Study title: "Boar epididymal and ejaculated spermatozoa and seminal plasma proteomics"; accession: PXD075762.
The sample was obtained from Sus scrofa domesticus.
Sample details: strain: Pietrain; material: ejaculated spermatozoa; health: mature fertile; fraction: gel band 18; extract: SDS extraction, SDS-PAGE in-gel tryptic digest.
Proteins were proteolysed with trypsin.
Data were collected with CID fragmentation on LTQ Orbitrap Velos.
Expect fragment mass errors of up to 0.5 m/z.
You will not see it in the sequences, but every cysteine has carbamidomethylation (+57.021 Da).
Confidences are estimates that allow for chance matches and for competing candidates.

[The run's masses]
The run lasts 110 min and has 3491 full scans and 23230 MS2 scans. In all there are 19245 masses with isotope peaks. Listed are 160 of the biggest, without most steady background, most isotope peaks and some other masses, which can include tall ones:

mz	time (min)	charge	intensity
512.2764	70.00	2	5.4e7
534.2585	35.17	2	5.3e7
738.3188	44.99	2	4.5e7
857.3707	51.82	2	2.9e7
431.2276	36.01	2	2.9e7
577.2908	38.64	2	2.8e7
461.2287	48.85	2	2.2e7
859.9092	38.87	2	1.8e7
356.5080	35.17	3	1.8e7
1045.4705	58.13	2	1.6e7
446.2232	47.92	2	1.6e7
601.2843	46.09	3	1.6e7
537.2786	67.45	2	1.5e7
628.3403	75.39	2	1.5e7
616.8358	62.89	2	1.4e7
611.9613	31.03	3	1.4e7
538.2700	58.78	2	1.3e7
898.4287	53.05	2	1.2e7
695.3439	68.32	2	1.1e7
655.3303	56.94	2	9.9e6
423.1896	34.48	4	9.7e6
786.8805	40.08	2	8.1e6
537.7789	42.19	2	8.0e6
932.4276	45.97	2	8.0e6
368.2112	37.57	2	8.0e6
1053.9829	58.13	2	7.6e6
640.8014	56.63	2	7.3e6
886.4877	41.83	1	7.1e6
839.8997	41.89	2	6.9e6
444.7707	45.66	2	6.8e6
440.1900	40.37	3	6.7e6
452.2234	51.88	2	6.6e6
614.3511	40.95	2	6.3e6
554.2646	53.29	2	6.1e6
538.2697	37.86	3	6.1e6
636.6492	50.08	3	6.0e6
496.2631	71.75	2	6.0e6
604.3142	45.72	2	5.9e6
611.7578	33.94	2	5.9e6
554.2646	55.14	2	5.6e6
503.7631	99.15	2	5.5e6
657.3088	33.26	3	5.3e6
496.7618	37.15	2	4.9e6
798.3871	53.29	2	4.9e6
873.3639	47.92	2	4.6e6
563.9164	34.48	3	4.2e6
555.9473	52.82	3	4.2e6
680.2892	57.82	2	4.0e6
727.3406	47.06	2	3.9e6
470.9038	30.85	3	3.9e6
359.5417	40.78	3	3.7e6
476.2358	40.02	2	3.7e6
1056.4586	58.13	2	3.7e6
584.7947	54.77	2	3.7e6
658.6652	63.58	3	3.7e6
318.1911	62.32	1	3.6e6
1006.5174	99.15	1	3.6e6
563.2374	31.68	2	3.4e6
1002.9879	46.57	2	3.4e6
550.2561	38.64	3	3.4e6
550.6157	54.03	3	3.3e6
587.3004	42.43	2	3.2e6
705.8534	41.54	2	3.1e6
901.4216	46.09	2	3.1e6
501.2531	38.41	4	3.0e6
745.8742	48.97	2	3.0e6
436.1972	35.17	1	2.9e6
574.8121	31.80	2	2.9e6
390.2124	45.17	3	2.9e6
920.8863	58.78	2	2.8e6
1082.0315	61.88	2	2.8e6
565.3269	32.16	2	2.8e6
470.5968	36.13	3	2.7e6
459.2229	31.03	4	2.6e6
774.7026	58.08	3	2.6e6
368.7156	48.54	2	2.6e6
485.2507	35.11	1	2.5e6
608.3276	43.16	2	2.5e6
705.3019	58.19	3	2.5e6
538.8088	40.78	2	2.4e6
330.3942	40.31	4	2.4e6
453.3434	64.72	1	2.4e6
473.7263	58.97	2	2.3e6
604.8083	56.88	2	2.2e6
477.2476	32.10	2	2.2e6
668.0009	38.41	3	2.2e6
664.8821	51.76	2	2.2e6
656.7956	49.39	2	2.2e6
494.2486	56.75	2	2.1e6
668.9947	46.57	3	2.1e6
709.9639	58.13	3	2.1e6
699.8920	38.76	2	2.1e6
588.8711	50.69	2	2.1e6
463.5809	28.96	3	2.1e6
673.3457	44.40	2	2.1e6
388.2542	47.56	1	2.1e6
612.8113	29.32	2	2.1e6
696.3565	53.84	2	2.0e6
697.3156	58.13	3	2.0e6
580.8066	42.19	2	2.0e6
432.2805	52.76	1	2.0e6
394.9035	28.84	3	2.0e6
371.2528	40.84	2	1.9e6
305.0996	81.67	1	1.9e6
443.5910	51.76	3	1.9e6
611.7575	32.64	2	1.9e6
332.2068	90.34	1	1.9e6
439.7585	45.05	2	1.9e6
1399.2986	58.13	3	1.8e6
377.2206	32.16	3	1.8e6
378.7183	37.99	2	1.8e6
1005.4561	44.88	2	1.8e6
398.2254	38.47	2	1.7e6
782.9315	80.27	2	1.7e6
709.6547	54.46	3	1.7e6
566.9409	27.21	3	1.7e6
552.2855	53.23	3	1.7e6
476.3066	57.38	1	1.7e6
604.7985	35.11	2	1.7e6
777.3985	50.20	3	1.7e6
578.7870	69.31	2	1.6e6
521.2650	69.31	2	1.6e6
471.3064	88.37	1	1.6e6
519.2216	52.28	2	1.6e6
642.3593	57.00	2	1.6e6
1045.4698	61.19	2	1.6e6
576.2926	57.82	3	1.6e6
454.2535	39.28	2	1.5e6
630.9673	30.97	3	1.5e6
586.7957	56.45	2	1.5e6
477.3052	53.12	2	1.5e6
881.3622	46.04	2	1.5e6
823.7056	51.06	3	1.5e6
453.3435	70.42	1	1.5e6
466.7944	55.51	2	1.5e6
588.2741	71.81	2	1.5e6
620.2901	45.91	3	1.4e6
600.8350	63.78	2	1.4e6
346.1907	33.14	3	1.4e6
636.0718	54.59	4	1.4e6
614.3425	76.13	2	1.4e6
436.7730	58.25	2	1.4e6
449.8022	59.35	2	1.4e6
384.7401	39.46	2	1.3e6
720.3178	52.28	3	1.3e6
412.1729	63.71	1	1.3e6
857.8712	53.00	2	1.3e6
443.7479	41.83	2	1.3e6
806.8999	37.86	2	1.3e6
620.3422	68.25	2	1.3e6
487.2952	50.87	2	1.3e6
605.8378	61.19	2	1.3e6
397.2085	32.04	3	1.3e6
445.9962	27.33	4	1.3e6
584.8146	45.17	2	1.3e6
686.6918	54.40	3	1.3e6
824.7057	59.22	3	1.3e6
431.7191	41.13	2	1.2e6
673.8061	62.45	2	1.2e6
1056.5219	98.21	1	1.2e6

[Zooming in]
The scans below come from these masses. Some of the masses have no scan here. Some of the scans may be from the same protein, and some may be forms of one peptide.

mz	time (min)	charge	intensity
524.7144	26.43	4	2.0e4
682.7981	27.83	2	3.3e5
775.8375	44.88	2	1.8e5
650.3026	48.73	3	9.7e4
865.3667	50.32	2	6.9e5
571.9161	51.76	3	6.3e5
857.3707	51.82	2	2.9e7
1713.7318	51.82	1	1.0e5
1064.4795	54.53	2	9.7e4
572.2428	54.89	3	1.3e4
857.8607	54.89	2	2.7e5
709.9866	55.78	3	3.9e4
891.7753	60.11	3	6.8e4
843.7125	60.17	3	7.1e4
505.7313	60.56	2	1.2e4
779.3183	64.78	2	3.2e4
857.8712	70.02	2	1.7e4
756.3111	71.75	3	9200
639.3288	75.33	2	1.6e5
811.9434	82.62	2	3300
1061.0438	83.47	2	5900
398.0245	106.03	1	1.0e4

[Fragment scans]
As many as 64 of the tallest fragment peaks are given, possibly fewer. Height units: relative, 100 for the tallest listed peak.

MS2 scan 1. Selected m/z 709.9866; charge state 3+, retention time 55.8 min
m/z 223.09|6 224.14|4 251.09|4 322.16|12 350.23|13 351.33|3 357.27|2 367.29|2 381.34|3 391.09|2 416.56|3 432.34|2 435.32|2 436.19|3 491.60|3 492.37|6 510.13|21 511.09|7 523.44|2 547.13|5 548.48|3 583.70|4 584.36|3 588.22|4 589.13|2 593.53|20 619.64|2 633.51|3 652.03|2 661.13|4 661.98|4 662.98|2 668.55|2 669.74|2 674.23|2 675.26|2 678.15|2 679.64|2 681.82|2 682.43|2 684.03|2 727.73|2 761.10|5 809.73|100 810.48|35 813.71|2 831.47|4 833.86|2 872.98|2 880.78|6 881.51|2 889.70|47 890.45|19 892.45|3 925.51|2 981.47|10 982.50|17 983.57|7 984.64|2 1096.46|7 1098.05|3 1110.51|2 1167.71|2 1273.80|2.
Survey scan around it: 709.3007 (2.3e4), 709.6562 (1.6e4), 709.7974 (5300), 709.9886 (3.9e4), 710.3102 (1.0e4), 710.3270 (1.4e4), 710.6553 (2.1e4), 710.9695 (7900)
Candidate peptides:
- YWCPVTPNYDQDRAWR selected as M+1	0.90
- YWCPVTPN(+0.98)YDQDRAWR	0.05
The extra dalton could be deamidation or an isotope peak.
Assigned peaks, taking the likeliest candidate: {"a2": 322.16, "b2": 350.23, "b2 M+1": 351.33, "y3": 432.34, "b3": 510.13, "b3 M+1": 511.09, "y4": 588.22, "y14³⁺": 593.53, "y12²⁺": 761.10, "y13²⁺": 809.73, "y6": 831.47, "y14²⁺": 889.70, "y15²⁺": 982.50}

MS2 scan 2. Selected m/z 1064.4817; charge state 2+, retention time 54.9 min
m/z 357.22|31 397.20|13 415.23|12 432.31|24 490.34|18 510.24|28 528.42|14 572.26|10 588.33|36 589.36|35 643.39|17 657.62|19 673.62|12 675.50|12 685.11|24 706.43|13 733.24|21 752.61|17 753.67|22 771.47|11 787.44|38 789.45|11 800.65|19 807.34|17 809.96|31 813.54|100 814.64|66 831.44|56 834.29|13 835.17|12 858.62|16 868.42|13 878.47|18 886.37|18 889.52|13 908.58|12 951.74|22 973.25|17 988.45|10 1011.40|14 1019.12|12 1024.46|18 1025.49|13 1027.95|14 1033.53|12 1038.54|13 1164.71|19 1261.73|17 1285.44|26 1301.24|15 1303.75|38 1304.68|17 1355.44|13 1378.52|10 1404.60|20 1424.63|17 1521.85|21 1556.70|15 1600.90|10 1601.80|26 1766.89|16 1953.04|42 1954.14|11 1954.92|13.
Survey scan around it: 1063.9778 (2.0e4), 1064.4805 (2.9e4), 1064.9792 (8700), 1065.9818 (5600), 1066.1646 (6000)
Candidate peptides:
- YWCPVTPNYDQDRAWR selected as M+1	0.99
Assigned peaks: {"y3-NH3": 415.23, "y3": 432.31, "b3": 510.24, "y4": 588.33, "b5": 706.43, "b6-H2O": 789.45, "b6": 807.34, "y6-H2O": 813.54, "y6-H2O M+1": 814.64, "y6": 831.44, "b7-H2O": 886.37, "y14²⁺": 889.52, "b11": 1424.63, "b14": 1766.89, "b15": 1953.04, "b15 M+1": 1954.14}

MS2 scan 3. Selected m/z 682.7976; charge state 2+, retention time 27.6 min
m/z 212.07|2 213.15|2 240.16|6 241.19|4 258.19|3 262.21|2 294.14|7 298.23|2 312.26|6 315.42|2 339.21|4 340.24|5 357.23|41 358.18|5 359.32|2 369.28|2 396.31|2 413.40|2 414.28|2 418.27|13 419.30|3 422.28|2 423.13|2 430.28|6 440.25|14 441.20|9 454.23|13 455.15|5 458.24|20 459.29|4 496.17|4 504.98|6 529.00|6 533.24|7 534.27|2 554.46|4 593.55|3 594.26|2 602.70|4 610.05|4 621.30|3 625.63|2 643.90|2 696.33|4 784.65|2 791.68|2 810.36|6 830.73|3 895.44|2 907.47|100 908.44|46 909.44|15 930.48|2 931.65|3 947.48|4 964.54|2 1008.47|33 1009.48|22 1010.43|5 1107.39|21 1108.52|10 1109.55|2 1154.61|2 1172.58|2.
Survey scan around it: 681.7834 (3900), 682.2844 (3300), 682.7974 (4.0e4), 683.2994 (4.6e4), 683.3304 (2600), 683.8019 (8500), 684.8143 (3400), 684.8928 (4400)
Candidate peptides:
- CPVTPNYDQDR	0.99
Assigned peaks: {"b2-H2O": 240.16, "b2": 258.19, "b3-H2O": 339.21, "b3": 357.23, "b3 M+1": 358.18, "y3": 418.27, "y3 M+1": 419.30, "a4": 430.28, "b4-H2O": 440.25, "y7²⁺": 454.23, "b4": 458.24, "b4 M+1": 459.29, "y4": 533.24, "y4 M+1": 534.27, "y5": 696.33, "y6": 810.36, "y7": 907.47, "y7 M+1": 908.44, "b8-NH3": 930.48, "b8": 947.48, "y8": 1008.47, "y8 M+1": 1009.48, "y9": 1107.39, "y9 M+1": 1108.52, "b10-H2O": 1172.58}

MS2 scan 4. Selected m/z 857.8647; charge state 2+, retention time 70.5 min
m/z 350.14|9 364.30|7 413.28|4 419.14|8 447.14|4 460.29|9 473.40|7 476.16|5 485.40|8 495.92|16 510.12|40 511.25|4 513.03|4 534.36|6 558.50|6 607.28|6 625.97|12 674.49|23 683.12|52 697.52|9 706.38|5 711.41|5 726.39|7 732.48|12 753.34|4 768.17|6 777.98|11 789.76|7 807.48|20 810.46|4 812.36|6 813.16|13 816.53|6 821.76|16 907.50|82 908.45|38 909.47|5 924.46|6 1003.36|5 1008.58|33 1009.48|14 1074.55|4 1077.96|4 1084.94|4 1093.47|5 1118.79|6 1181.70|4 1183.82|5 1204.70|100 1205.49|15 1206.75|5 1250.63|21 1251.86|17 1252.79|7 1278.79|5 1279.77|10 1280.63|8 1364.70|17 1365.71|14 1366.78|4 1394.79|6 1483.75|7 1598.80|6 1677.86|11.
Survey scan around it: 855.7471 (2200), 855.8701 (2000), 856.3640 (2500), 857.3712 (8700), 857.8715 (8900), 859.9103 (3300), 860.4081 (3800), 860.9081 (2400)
Candidate peptides:
- YWCPVTPNYDQ(+0.98)DR	0.95
Assigned peaks: {"b2": 350.14, "y3": 419.14, "b3": 510.12, "b3 M+1": 511.25, "y4": 534.36, "b4": 607.28, "y11-H2O²⁺": 674.49, "y11²⁺": 683.12, "y5": 697.52, "b5": 706.38, "b6": 807.48, "y7": 908.45, "y7 M+1": 909.47, "b9": 1181.70}

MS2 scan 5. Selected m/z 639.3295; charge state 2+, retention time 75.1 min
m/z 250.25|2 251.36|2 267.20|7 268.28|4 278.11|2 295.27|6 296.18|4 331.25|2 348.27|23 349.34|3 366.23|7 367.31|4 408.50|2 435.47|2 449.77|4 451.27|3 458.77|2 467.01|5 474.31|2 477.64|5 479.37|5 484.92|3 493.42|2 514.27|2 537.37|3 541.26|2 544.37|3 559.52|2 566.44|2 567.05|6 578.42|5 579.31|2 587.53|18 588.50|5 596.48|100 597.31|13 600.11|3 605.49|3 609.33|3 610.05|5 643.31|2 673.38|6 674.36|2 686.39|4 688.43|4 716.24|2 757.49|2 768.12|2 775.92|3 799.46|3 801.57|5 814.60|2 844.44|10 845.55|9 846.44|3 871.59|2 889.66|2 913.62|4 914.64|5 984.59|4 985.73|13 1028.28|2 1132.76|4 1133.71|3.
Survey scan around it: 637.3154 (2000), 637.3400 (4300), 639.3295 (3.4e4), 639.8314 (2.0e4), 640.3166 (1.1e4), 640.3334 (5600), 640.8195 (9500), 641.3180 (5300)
Candidate peptides: unidentified

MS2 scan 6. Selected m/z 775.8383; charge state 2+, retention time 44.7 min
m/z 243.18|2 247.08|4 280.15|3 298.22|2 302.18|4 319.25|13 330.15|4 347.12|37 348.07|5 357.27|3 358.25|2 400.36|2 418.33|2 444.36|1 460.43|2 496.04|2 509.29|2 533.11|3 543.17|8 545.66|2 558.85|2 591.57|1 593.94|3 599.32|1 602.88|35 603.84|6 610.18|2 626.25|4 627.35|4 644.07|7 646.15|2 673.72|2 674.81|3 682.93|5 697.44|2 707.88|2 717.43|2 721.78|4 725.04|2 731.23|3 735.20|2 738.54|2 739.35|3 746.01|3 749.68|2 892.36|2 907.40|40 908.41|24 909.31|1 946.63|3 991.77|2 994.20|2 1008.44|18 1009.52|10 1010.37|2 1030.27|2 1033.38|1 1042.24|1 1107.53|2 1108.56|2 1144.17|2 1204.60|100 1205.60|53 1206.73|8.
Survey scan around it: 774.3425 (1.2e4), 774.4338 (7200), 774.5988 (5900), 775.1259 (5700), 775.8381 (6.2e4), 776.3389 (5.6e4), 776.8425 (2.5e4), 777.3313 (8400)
Against scan 3, the neutral mass is about 186.08 Da heavier. Recurring here: that scan's y3, y4, y7, y8 and y9. Shifted by that mass: that scan's b3 to 543.17 (b4 here).
Candidate peptides:
- WCPVTPNYDQDR	0.99
Assigned peaks: {"a2": 319.25, "b2": 347.12, "y3": 418.33, "y4": 533.11, "b4": 543.17, "y10²⁺": 602.88, "b5-H2O": 626.25, "y11²⁺": 682.93, "y7": 907.40, "y7 M+1": 908.41, "y8": 1008.44, "y8 M+1": 1009.52, "y9": 1107.53, "y10": 1204.60, "y10 M+1": 1205.60}

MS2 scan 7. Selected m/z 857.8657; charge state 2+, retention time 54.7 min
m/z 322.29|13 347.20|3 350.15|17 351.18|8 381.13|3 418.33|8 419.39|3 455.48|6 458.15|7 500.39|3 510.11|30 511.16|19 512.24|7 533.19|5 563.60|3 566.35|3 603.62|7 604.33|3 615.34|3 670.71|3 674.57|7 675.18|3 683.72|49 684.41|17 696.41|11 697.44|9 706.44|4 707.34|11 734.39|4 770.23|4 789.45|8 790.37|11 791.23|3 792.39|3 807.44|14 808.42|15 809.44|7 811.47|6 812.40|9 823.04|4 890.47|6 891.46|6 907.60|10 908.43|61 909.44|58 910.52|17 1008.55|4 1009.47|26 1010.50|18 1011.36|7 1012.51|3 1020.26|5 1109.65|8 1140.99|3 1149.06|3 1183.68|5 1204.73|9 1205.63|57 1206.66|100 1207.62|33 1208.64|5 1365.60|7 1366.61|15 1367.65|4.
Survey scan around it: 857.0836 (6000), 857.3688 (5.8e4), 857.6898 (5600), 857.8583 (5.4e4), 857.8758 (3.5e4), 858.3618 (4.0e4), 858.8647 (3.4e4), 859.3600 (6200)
Same precursor as scan 4, but 16 min earlier. A modification may sit on another residue here, which would move the fragments between the two sites. Recurring here: that scan's b2, b3, b5, b6 and y7.
Candidate peptides:
- YWCPVTPN(+0.98)YDQDR	0.95
Assigned peaks: {"a2": 322.29, "b2": 350.15, "y3": 418.33, "b3": 510.11, "y4": 533.19, "y11²⁺": 683.72, "y5": 696.41, "b5": 706.44, "b6-H2O": 789.45, "b6-NH3": 790.37, "b6-NH3 M+1": 791.23, "b6": 807.44, "y6": 811.47, "y7-H2O": 890.47, "y7-NH3": 891.46, "y7": 908.43, "y8": 1009.47, "y8 M+1": 1010.50, "y10": 1205.63, "y11": 1365.60}

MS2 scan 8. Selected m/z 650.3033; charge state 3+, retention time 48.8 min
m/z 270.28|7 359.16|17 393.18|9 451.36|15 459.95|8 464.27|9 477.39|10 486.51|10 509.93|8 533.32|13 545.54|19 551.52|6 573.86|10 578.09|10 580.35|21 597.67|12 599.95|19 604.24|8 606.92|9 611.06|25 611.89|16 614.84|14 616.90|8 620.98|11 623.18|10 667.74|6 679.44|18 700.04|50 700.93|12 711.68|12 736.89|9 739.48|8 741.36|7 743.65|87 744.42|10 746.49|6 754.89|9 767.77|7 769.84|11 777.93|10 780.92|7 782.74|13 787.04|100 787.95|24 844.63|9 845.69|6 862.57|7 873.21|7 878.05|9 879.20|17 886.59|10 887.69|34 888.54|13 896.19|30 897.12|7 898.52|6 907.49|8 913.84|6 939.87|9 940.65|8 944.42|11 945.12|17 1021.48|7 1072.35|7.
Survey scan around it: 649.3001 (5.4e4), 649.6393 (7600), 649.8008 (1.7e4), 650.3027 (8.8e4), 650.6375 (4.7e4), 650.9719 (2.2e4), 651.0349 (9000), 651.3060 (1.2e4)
Candidate peptides:
- ASW(+31.99)SSLSM(+15.99)DEKVELYR	0.90
Assigned peaks: {"b3-H2O": 359.16, "y3": 451.36, "b4": 464.27, "b5-H2O": 533.32, "y4": 580.35, "y9²⁺": 599.95, "y5": 679.44, "y11²⁺": 700.04, "y12²⁺": 743.65, "y13²⁺": 787.04, "b15²⁺ or y14-NH3²⁺": 887.69, "y14²⁺": 896.19, "b8": 898.52, "y15²⁺": 939.87}

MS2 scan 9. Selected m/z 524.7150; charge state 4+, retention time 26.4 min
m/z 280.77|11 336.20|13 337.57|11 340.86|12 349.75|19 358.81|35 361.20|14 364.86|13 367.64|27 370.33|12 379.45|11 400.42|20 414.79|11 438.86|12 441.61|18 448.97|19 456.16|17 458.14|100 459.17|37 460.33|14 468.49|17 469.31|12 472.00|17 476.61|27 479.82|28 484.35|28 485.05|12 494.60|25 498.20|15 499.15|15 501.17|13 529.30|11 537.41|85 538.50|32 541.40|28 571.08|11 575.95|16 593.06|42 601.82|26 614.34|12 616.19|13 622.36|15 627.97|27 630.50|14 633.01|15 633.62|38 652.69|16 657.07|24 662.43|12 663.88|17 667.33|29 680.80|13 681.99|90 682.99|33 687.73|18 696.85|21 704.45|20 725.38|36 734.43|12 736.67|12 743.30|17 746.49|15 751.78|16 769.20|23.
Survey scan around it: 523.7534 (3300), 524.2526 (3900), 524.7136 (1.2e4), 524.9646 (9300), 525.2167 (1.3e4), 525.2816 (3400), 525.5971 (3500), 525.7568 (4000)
Candidate peptides:
- QRDCSSCEPKDCDWRP	0.95
Assigned peaks: {"b4²⁺": 280.77, "y8³⁺": 358.81, "y3": 458.14, "y3 M+1": 459.17, "y8²⁺": 537.41, "y9²⁺": 601.82, "y10²⁺": 681.99, "y11²⁺": 725.38, "b6": 734.43}

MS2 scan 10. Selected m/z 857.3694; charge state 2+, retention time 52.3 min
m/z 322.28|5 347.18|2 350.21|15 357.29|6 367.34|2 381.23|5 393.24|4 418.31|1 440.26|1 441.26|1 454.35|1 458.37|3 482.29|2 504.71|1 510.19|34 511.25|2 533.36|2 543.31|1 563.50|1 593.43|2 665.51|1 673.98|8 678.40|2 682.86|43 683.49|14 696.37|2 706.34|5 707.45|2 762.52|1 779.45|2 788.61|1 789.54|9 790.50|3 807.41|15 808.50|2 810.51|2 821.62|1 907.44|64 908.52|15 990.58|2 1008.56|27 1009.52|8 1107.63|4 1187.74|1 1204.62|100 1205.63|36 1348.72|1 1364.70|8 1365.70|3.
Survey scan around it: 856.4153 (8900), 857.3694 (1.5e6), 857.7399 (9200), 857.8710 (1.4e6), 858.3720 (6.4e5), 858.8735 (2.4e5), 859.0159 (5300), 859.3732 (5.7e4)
Compared with scan 4, the neutral mass is about 0.99 Da lighter. Shared peaks include scan 4's b2, b3, b5, b6 and y11²⁺.
Candidate peptides:
- YWCPVTPNYDQDR	0.99
Assigned peaks: {"a2": 322.28, "b2": 350.21, "a3": 482.29, "b3": 510.19, "b3 M+1": 511.25, "y11-H2O²⁺": 673.98, "y11²⁺": 682.86, "y5": 696.37, "b5": 706.34, "b5 M+1": 707.45, "b6-H2O": 789.54, "b6-H2O M+1": 790.50, "b6": 807.41, "b6 M+1": 808.50, "y7": 907.44, "y7 M+1": 908.52, "y8": 1008.56, "y8 M+1": 1009.52, "y9": 1107.63, "y10": 1204.62, "y10 M+1": 1205.63, "y11": 1364.70, "y11 M+1": 1365.70}

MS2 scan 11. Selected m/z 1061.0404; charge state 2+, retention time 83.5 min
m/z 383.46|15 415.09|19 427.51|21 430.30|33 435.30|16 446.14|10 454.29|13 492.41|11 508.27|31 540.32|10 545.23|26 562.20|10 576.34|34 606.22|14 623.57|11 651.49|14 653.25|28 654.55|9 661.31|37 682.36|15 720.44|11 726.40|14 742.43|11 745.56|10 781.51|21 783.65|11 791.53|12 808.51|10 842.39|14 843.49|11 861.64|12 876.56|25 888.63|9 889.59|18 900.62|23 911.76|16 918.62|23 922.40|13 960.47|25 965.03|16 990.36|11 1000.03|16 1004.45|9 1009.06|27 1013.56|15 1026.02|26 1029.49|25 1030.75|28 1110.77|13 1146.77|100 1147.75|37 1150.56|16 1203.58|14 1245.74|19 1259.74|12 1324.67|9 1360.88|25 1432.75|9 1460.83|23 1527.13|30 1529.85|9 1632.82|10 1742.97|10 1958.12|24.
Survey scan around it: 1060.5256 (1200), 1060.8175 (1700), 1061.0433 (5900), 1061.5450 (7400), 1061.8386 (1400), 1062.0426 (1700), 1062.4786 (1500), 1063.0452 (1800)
Candidate peptides:
- VNQW(+31.99)TTNVVEQTLSQLTK	0.35
Assigned peaks: {"y5": 576.34, "y11²⁺": 623.57, "b5": 661.31, "y14²⁺": 781.51, "b7": 876.56, "y8-H2O": 900.62, "y8": 918.62, "y10": 1146.77, "y10 M+1": 1147.75, "b10": 1203.58, "y11": 1245.74, "b12": 1432.75, "y13": 1460.83, "b14": 1632.82}

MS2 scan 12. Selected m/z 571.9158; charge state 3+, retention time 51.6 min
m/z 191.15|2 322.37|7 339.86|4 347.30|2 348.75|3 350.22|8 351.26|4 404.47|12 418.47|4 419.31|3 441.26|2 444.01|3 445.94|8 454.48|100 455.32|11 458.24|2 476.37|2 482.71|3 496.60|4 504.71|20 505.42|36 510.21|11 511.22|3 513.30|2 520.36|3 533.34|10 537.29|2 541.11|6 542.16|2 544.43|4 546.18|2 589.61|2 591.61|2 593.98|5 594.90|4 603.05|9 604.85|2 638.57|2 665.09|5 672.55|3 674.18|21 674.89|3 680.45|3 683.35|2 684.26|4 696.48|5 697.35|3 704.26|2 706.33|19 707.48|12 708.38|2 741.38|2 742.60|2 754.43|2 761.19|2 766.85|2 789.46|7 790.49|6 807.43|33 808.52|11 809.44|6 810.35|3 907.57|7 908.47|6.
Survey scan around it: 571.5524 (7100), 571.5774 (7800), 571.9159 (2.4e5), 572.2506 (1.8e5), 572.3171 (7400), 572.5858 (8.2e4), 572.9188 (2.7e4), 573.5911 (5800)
Same neutral mass as scan 10, at another charge. The peaks in common include that scan's b2, b3, b5, b6, y5 and y7.
Candidate peptides:
- YWCPVTPNYDQDR	0.99
Assigned peaks: {"y5²⁺": 348.75, "b2": 350.22, "b6²⁺": 404.47, "y7²⁺": 454.48, "y8²⁺": 504.71, "b3": 510.21, "b3 M+1": 511.22, "y4": 533.34, "y10²⁺": 603.05, "y5": 696.48, "y5 M+1": 697.35, "b5": 706.33, "b6": 807.43, "b6 M+1": 808.52, "y7": 907.57}

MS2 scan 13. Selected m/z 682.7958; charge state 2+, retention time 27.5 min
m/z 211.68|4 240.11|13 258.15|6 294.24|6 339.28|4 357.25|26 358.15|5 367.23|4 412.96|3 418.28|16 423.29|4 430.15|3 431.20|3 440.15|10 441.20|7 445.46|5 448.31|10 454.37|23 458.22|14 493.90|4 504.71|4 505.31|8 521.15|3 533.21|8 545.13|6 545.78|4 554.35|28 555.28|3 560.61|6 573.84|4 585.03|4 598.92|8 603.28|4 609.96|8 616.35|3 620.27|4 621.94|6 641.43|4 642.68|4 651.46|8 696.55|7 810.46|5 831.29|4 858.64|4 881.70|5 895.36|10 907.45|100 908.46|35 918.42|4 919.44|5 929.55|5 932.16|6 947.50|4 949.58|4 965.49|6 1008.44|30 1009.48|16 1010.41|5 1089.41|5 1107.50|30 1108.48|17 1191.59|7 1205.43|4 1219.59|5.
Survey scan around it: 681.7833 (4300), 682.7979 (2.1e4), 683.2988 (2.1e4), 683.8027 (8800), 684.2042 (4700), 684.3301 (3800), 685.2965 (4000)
The same precursor as scan 3 and at about the same time. Shared peaks include that scan's b8, y3, y4, y6, y7, y7²⁺, y8 and y9.
Candidate peptides:
- CPVTPNYDQDR	0.99
Assigned peaks: {"b2-H2O": 240.11, "b2": 258.15, "b3-H2O": 339.28, "b3": 357.25, "b3 M+1": 358.15, "y3": 418.28, "b4-H2O": 440.15, "y7²⁺": 454.37, "b4": 458.22, "y4": 533.21, "y9²⁺": 554.35, "b5": 555.28, "b6-H2O": 651.46, "y6": 810.46, "y7": 907.45, "y7 M+1": 908.46, "a8": 919.44, "b8-H2O": 929.55, "b8": 947.50, "y8": 1008.44, "y8 M+1": 1009.48, "y9": 1107.50, "y9 M+1": 1108.48}

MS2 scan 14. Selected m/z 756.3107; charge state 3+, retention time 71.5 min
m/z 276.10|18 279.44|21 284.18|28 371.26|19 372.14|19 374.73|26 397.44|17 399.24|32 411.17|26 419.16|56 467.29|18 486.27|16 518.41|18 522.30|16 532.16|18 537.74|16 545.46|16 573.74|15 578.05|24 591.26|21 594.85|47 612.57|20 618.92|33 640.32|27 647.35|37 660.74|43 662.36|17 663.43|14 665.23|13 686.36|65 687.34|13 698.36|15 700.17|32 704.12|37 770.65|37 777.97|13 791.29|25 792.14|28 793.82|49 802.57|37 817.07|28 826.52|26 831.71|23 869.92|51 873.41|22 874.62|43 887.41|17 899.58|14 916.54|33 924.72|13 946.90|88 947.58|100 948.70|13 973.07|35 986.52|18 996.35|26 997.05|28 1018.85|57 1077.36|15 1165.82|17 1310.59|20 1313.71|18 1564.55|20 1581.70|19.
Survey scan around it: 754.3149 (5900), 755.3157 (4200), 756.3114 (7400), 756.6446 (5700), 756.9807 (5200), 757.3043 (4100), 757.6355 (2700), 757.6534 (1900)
Candidate peptides:
- DCVFCELTDSATCPGIPM(+15.99)R with a sodium ion in place of a proton (+21.982 Da); the site is not settled	0.80
- DCVFCELTDSATCPGIP(+15.99)MR, carrying a sodium ion in place of a proton (+21.982 Da) at an undetermined site	0.10
The fragments leave the site open.
Assigned peaks, taking the likeliest candidate: {"b2": 276.10, "y3": 419.16, "b4": 522.30, "y4": 532.16, "b11²⁺": 660.74, "y6": 686.36, "y6 M+1": 687.34, "b13²⁺": 791.29, "y14²⁺": 793.82, "y15²⁺": 873.41, "b16²⁺": 924.72, "y16²⁺": 946.90, "y8": 947.58, "y8 M+1": 948.70, "y17²⁺": 996.35, "b13": 1581.70}

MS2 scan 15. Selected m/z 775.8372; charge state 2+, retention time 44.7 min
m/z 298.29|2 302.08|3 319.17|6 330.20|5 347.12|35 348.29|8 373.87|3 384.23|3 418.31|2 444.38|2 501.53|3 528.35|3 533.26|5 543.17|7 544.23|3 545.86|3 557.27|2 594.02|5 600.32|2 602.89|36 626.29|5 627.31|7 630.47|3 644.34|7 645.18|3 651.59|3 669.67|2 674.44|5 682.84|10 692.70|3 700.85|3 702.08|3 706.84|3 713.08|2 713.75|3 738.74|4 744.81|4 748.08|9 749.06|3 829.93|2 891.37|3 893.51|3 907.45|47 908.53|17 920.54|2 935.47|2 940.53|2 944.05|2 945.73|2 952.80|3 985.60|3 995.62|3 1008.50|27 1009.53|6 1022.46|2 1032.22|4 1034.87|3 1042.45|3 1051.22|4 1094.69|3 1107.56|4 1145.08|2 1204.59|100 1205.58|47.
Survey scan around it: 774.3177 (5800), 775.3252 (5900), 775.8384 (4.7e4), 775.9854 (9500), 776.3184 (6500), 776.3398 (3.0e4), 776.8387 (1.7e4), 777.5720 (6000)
Same precursor as scan 6 and at about the same time. The peaks in common include scan 6's y3, y4, y7, y8, y9, y10, y10²⁺ and y11²⁺.
Candidate peptides:
- WCPVTPNYDQDR	0.99
Assigned peaks: {"a2": 319.17, "b2": 347.12, "y3": 418.31, "y4": 533.26, "y10²⁺": 602.89, "b5-H2O": 626.29, "b5": 644.34, "b5 M+1": 645.18, "y11²⁺": 682.84, "y7": 907.45, "y7 M+1": 908.53, "y8": 1008.50, "y8 M+1": 1009.53, "y9": 1107.56, "y10": 1204.59, "y10 M+1": 1205.58}

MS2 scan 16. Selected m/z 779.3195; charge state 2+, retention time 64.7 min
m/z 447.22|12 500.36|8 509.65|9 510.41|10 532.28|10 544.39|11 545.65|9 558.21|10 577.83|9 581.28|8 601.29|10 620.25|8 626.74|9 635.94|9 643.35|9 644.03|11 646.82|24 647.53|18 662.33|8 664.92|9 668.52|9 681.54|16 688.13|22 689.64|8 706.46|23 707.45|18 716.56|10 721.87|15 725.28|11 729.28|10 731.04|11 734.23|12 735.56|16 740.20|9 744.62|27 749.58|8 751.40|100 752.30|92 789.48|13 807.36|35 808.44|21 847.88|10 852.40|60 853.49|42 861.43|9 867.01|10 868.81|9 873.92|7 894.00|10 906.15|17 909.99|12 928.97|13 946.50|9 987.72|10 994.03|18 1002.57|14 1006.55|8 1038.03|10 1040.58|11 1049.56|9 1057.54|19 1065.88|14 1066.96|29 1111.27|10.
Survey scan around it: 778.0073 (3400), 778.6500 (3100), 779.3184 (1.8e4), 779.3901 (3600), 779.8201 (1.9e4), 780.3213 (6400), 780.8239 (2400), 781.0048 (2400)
Candidate peptides:
- YWCPVTPNYDQD	0.35
Assigned peaks: {"b3": 510.41, "b5": 706.46, "y6": 751.40, "b6-H2O": 789.48, "b6": 807.36, "b6 M+1": 808.44, "y7": 852.40, "y7 M+1": 853.49}

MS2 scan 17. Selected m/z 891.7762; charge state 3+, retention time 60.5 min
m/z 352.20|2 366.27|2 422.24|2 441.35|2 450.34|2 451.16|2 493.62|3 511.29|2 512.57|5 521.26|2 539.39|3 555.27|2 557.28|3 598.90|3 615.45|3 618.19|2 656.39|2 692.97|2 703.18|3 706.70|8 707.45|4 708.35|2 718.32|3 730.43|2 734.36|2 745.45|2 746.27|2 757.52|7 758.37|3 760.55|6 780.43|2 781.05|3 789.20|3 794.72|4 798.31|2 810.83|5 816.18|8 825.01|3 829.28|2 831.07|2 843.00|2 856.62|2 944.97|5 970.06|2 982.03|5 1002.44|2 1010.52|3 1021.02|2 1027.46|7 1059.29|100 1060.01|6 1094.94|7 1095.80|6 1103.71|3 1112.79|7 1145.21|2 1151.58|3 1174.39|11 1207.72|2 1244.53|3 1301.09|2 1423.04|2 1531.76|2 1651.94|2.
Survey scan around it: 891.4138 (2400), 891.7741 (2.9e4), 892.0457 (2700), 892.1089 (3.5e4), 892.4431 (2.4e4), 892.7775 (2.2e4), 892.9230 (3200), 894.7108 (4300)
Candidate peptides:
- EVVGTAPGPVFM(+15.99)DSENLVQVRPCR	0.30
- EVVGTAPGPVFMDSENLVQVRP(+15.99)CR	0.05
The fragments leave the site open.
Assigned peaks, taking the likeliest candidate: {"b6-H2O": 539.39, "b6": 557.28, "y6-NH3": 798.31, "y16²⁺": 982.03, "y8": 1027.46, "y18²⁺": 1059.29}

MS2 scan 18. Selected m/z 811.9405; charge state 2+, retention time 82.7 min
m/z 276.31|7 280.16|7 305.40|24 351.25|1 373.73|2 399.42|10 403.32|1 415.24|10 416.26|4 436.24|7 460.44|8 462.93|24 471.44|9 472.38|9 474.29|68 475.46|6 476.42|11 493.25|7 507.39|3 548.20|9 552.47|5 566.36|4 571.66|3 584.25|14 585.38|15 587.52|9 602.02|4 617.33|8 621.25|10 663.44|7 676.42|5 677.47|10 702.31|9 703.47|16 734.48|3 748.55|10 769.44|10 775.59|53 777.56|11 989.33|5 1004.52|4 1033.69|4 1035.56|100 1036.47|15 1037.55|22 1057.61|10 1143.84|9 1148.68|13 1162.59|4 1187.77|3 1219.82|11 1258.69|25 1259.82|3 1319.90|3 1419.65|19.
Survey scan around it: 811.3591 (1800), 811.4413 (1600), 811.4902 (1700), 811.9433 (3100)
Candidate peptides:
- VRM(+15.99)AIPYLNLACGK selected as M+1	0.90
Assigned peaks: {"b3": 403.32, "b4": 474.29, "b4 M+1": 475.46, "y5": 548.20, "b5": 587.52, "y7": 775.59, "y9": 1035.56, "y9 M+1": 1036.47, "b9-NH3": 1057.61, "y10": 1148.68, "b10": 1187.77, "y11": 1219.82, "b11": 1258.69, "b11 M+1": 1259.82}

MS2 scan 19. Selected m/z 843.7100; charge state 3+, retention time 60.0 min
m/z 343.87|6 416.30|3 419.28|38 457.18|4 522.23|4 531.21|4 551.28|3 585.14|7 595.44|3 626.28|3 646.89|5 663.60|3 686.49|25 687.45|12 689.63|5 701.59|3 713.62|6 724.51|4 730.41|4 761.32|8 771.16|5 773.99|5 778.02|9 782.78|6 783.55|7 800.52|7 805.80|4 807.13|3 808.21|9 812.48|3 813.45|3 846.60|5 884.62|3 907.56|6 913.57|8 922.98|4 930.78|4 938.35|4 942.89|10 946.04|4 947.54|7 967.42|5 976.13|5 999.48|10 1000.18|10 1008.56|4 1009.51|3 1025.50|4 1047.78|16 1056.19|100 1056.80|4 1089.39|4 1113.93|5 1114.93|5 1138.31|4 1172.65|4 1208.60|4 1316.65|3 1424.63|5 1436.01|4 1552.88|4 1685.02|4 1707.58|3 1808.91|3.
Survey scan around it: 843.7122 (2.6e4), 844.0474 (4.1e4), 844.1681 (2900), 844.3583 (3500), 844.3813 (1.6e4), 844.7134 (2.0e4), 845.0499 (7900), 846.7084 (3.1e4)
Candidate peptides:
- GVKDCVFCELTDSATCPGIPM(+15.99)R	0.80
- GVKDCVFCELTDSATCPGIP(+15.99)MR	0.10
The fragments leave the site open.
Assigned peaks, taking the likeliest candidate: {"y6²⁺": 343.87, "y3": 419.28, "y6": 686.49, "y6 M+1": 687.45, "y7": 846.60, "b16-H2O²⁺": 913.57, "y8": 947.54, "b18²⁺": 999.48, "b19²⁺": 1056.19, "b10": 1208.60, "b12": 1424.63}

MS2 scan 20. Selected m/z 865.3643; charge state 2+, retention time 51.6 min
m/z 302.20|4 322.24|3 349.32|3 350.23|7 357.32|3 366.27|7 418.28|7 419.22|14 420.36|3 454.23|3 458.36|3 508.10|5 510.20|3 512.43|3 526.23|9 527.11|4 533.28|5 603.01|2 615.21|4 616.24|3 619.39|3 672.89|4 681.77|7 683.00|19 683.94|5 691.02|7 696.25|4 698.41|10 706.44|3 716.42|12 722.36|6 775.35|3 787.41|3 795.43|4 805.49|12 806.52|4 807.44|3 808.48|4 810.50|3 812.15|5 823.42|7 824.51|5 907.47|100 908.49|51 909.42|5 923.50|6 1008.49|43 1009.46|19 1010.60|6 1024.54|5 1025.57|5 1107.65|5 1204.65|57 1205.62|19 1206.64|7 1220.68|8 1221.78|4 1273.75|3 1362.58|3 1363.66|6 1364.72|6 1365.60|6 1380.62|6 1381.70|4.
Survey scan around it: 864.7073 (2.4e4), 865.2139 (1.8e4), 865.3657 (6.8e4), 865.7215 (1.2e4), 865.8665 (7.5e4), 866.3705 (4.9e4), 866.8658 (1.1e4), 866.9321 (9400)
Compared with scan 12, the neutral mass is about 15.99 Da heavier. Recurring here: scan 12's y4, y5, y7 and y7²⁺. Shifted by that mass: that scan's b2 to 366.27, b3 to 526.23, b5 to 722.36, b6 to 823.42.
Candidate peptides:
- YW(+15.99)CPVTPNYDQDR	0.70
Assigned peaks: {"b2": 366.27, "y3": 418.28, "y7²⁺": 454.23, "b3": 526.23, "b3 M+1": 527.11, "y4": 533.28, "y11²⁺": 683.00, "y5": 696.25, "b5": 722.36, "a6": 795.43, "b6-H2O": 805.49, "b6-H2O M+1": 806.52, "y6": 810.50, "b6": 823.42, "y7": 907.47, "y7 M+1": 908.49, "y8": 1008.49, "y8 M+1": 1009.46, "y9": 1107.65, "y10": 1204.65, "y10 M+1": 1205.62, "y11": 1364.72, "y11 M+1": 1365.60}

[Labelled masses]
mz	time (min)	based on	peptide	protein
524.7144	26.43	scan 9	QRDCSSCEPKDCDWRP	Thrombospondin type 1 domain containing 8 (A0A8D0T1I1)
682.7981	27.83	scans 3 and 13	CPVTPNYDQDR	Seminal plasma protein pB1 (P80964)
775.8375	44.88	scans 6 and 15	WCPVTPNYDQDR	Seminal plasma protein pB1 (P80964)
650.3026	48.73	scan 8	ASW(+31.99)SSLSM(+15.99)DEKVELYR	COX4I1
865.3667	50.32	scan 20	YW(+15.99)CPVTPNYDQDR (uncertain)	Seminal plasma protein pB1 (P80964), if the peptide is right
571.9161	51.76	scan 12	YWCPVTPNYDQDR	Seminal plasma protein pB1 (P80964)
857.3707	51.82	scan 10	YWCPVTPNYDQDR	Seminal plasma protein pB1 (P80964)
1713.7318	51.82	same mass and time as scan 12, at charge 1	YWCPVTPNYDQDR	Seminal plasma protein pB1 (P80964)
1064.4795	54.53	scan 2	YWCPVTPNYDQDRAWR selected as M+1	Seminal plasma protein pB1 (P80964)
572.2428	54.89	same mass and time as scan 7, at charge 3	YWCPVTPN(+0.98)YDQDR	Seminal plasma protein pB1 (P80964)
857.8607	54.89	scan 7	YWCPVTPN(+0.98)YDQDR	Seminal plasma protein pB1 (P80964)
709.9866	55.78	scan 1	YWCPVTPNYDQDRAWR selected as M+1	Seminal plasma protein pB1 (P80964)
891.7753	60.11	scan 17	EVVGTAPGPVFM(+15.99)DSENLVQVRPCR (only a guess)	Thrombospondin type 1 domain containing 8 (A0A8D0T1I1), if the peptide is right
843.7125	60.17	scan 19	GVKDCVFCELTDSATCPGIPM(+15.99)R (site uncertain)	SPACA4
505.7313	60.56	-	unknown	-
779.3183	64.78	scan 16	YWCPVTPNYDQD (only a guess)	Seminal plasma protein pB1 (P80964), if the peptide is right
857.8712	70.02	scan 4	YWCPVTPNYDQ(+0.98)DR	Seminal plasma protein pB1 (P80964)
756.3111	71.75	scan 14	DCVFCELTDSATCPGIPM(+15.99)R and a sodium ion in place of a proton (+21.982 Da), position not fixed by the fragments (site uncertain)	SPACA4
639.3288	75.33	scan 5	unknown	-
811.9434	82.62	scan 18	VRM(+15.99)AIPYLNLACGK selected as M+1	Major seminal plasma glycoprotein PSP-II (P35496)
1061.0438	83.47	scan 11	VNQW(+31.99)TTNVVEQTLSQLTK (only a guess)	Dynein light chain Tctex-type 1 (A0A8D1AQY2), if the peptide is right
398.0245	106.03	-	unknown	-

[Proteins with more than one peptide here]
- Scans 1, 2, 3, 4, 6, 7, 10, 12, 13 and 15: 4 peptides of Seminal plasma protein pB1 (P80964). These scans cover residues 113-128 of its 130 residues. Scans 16 and 20 may belong here too.
- Scans 14 and 19: 2 peptides of Sperm acrosome associated 4 (SPACA4, D5K890). These scans cover residues 19-40 of its 126 residues.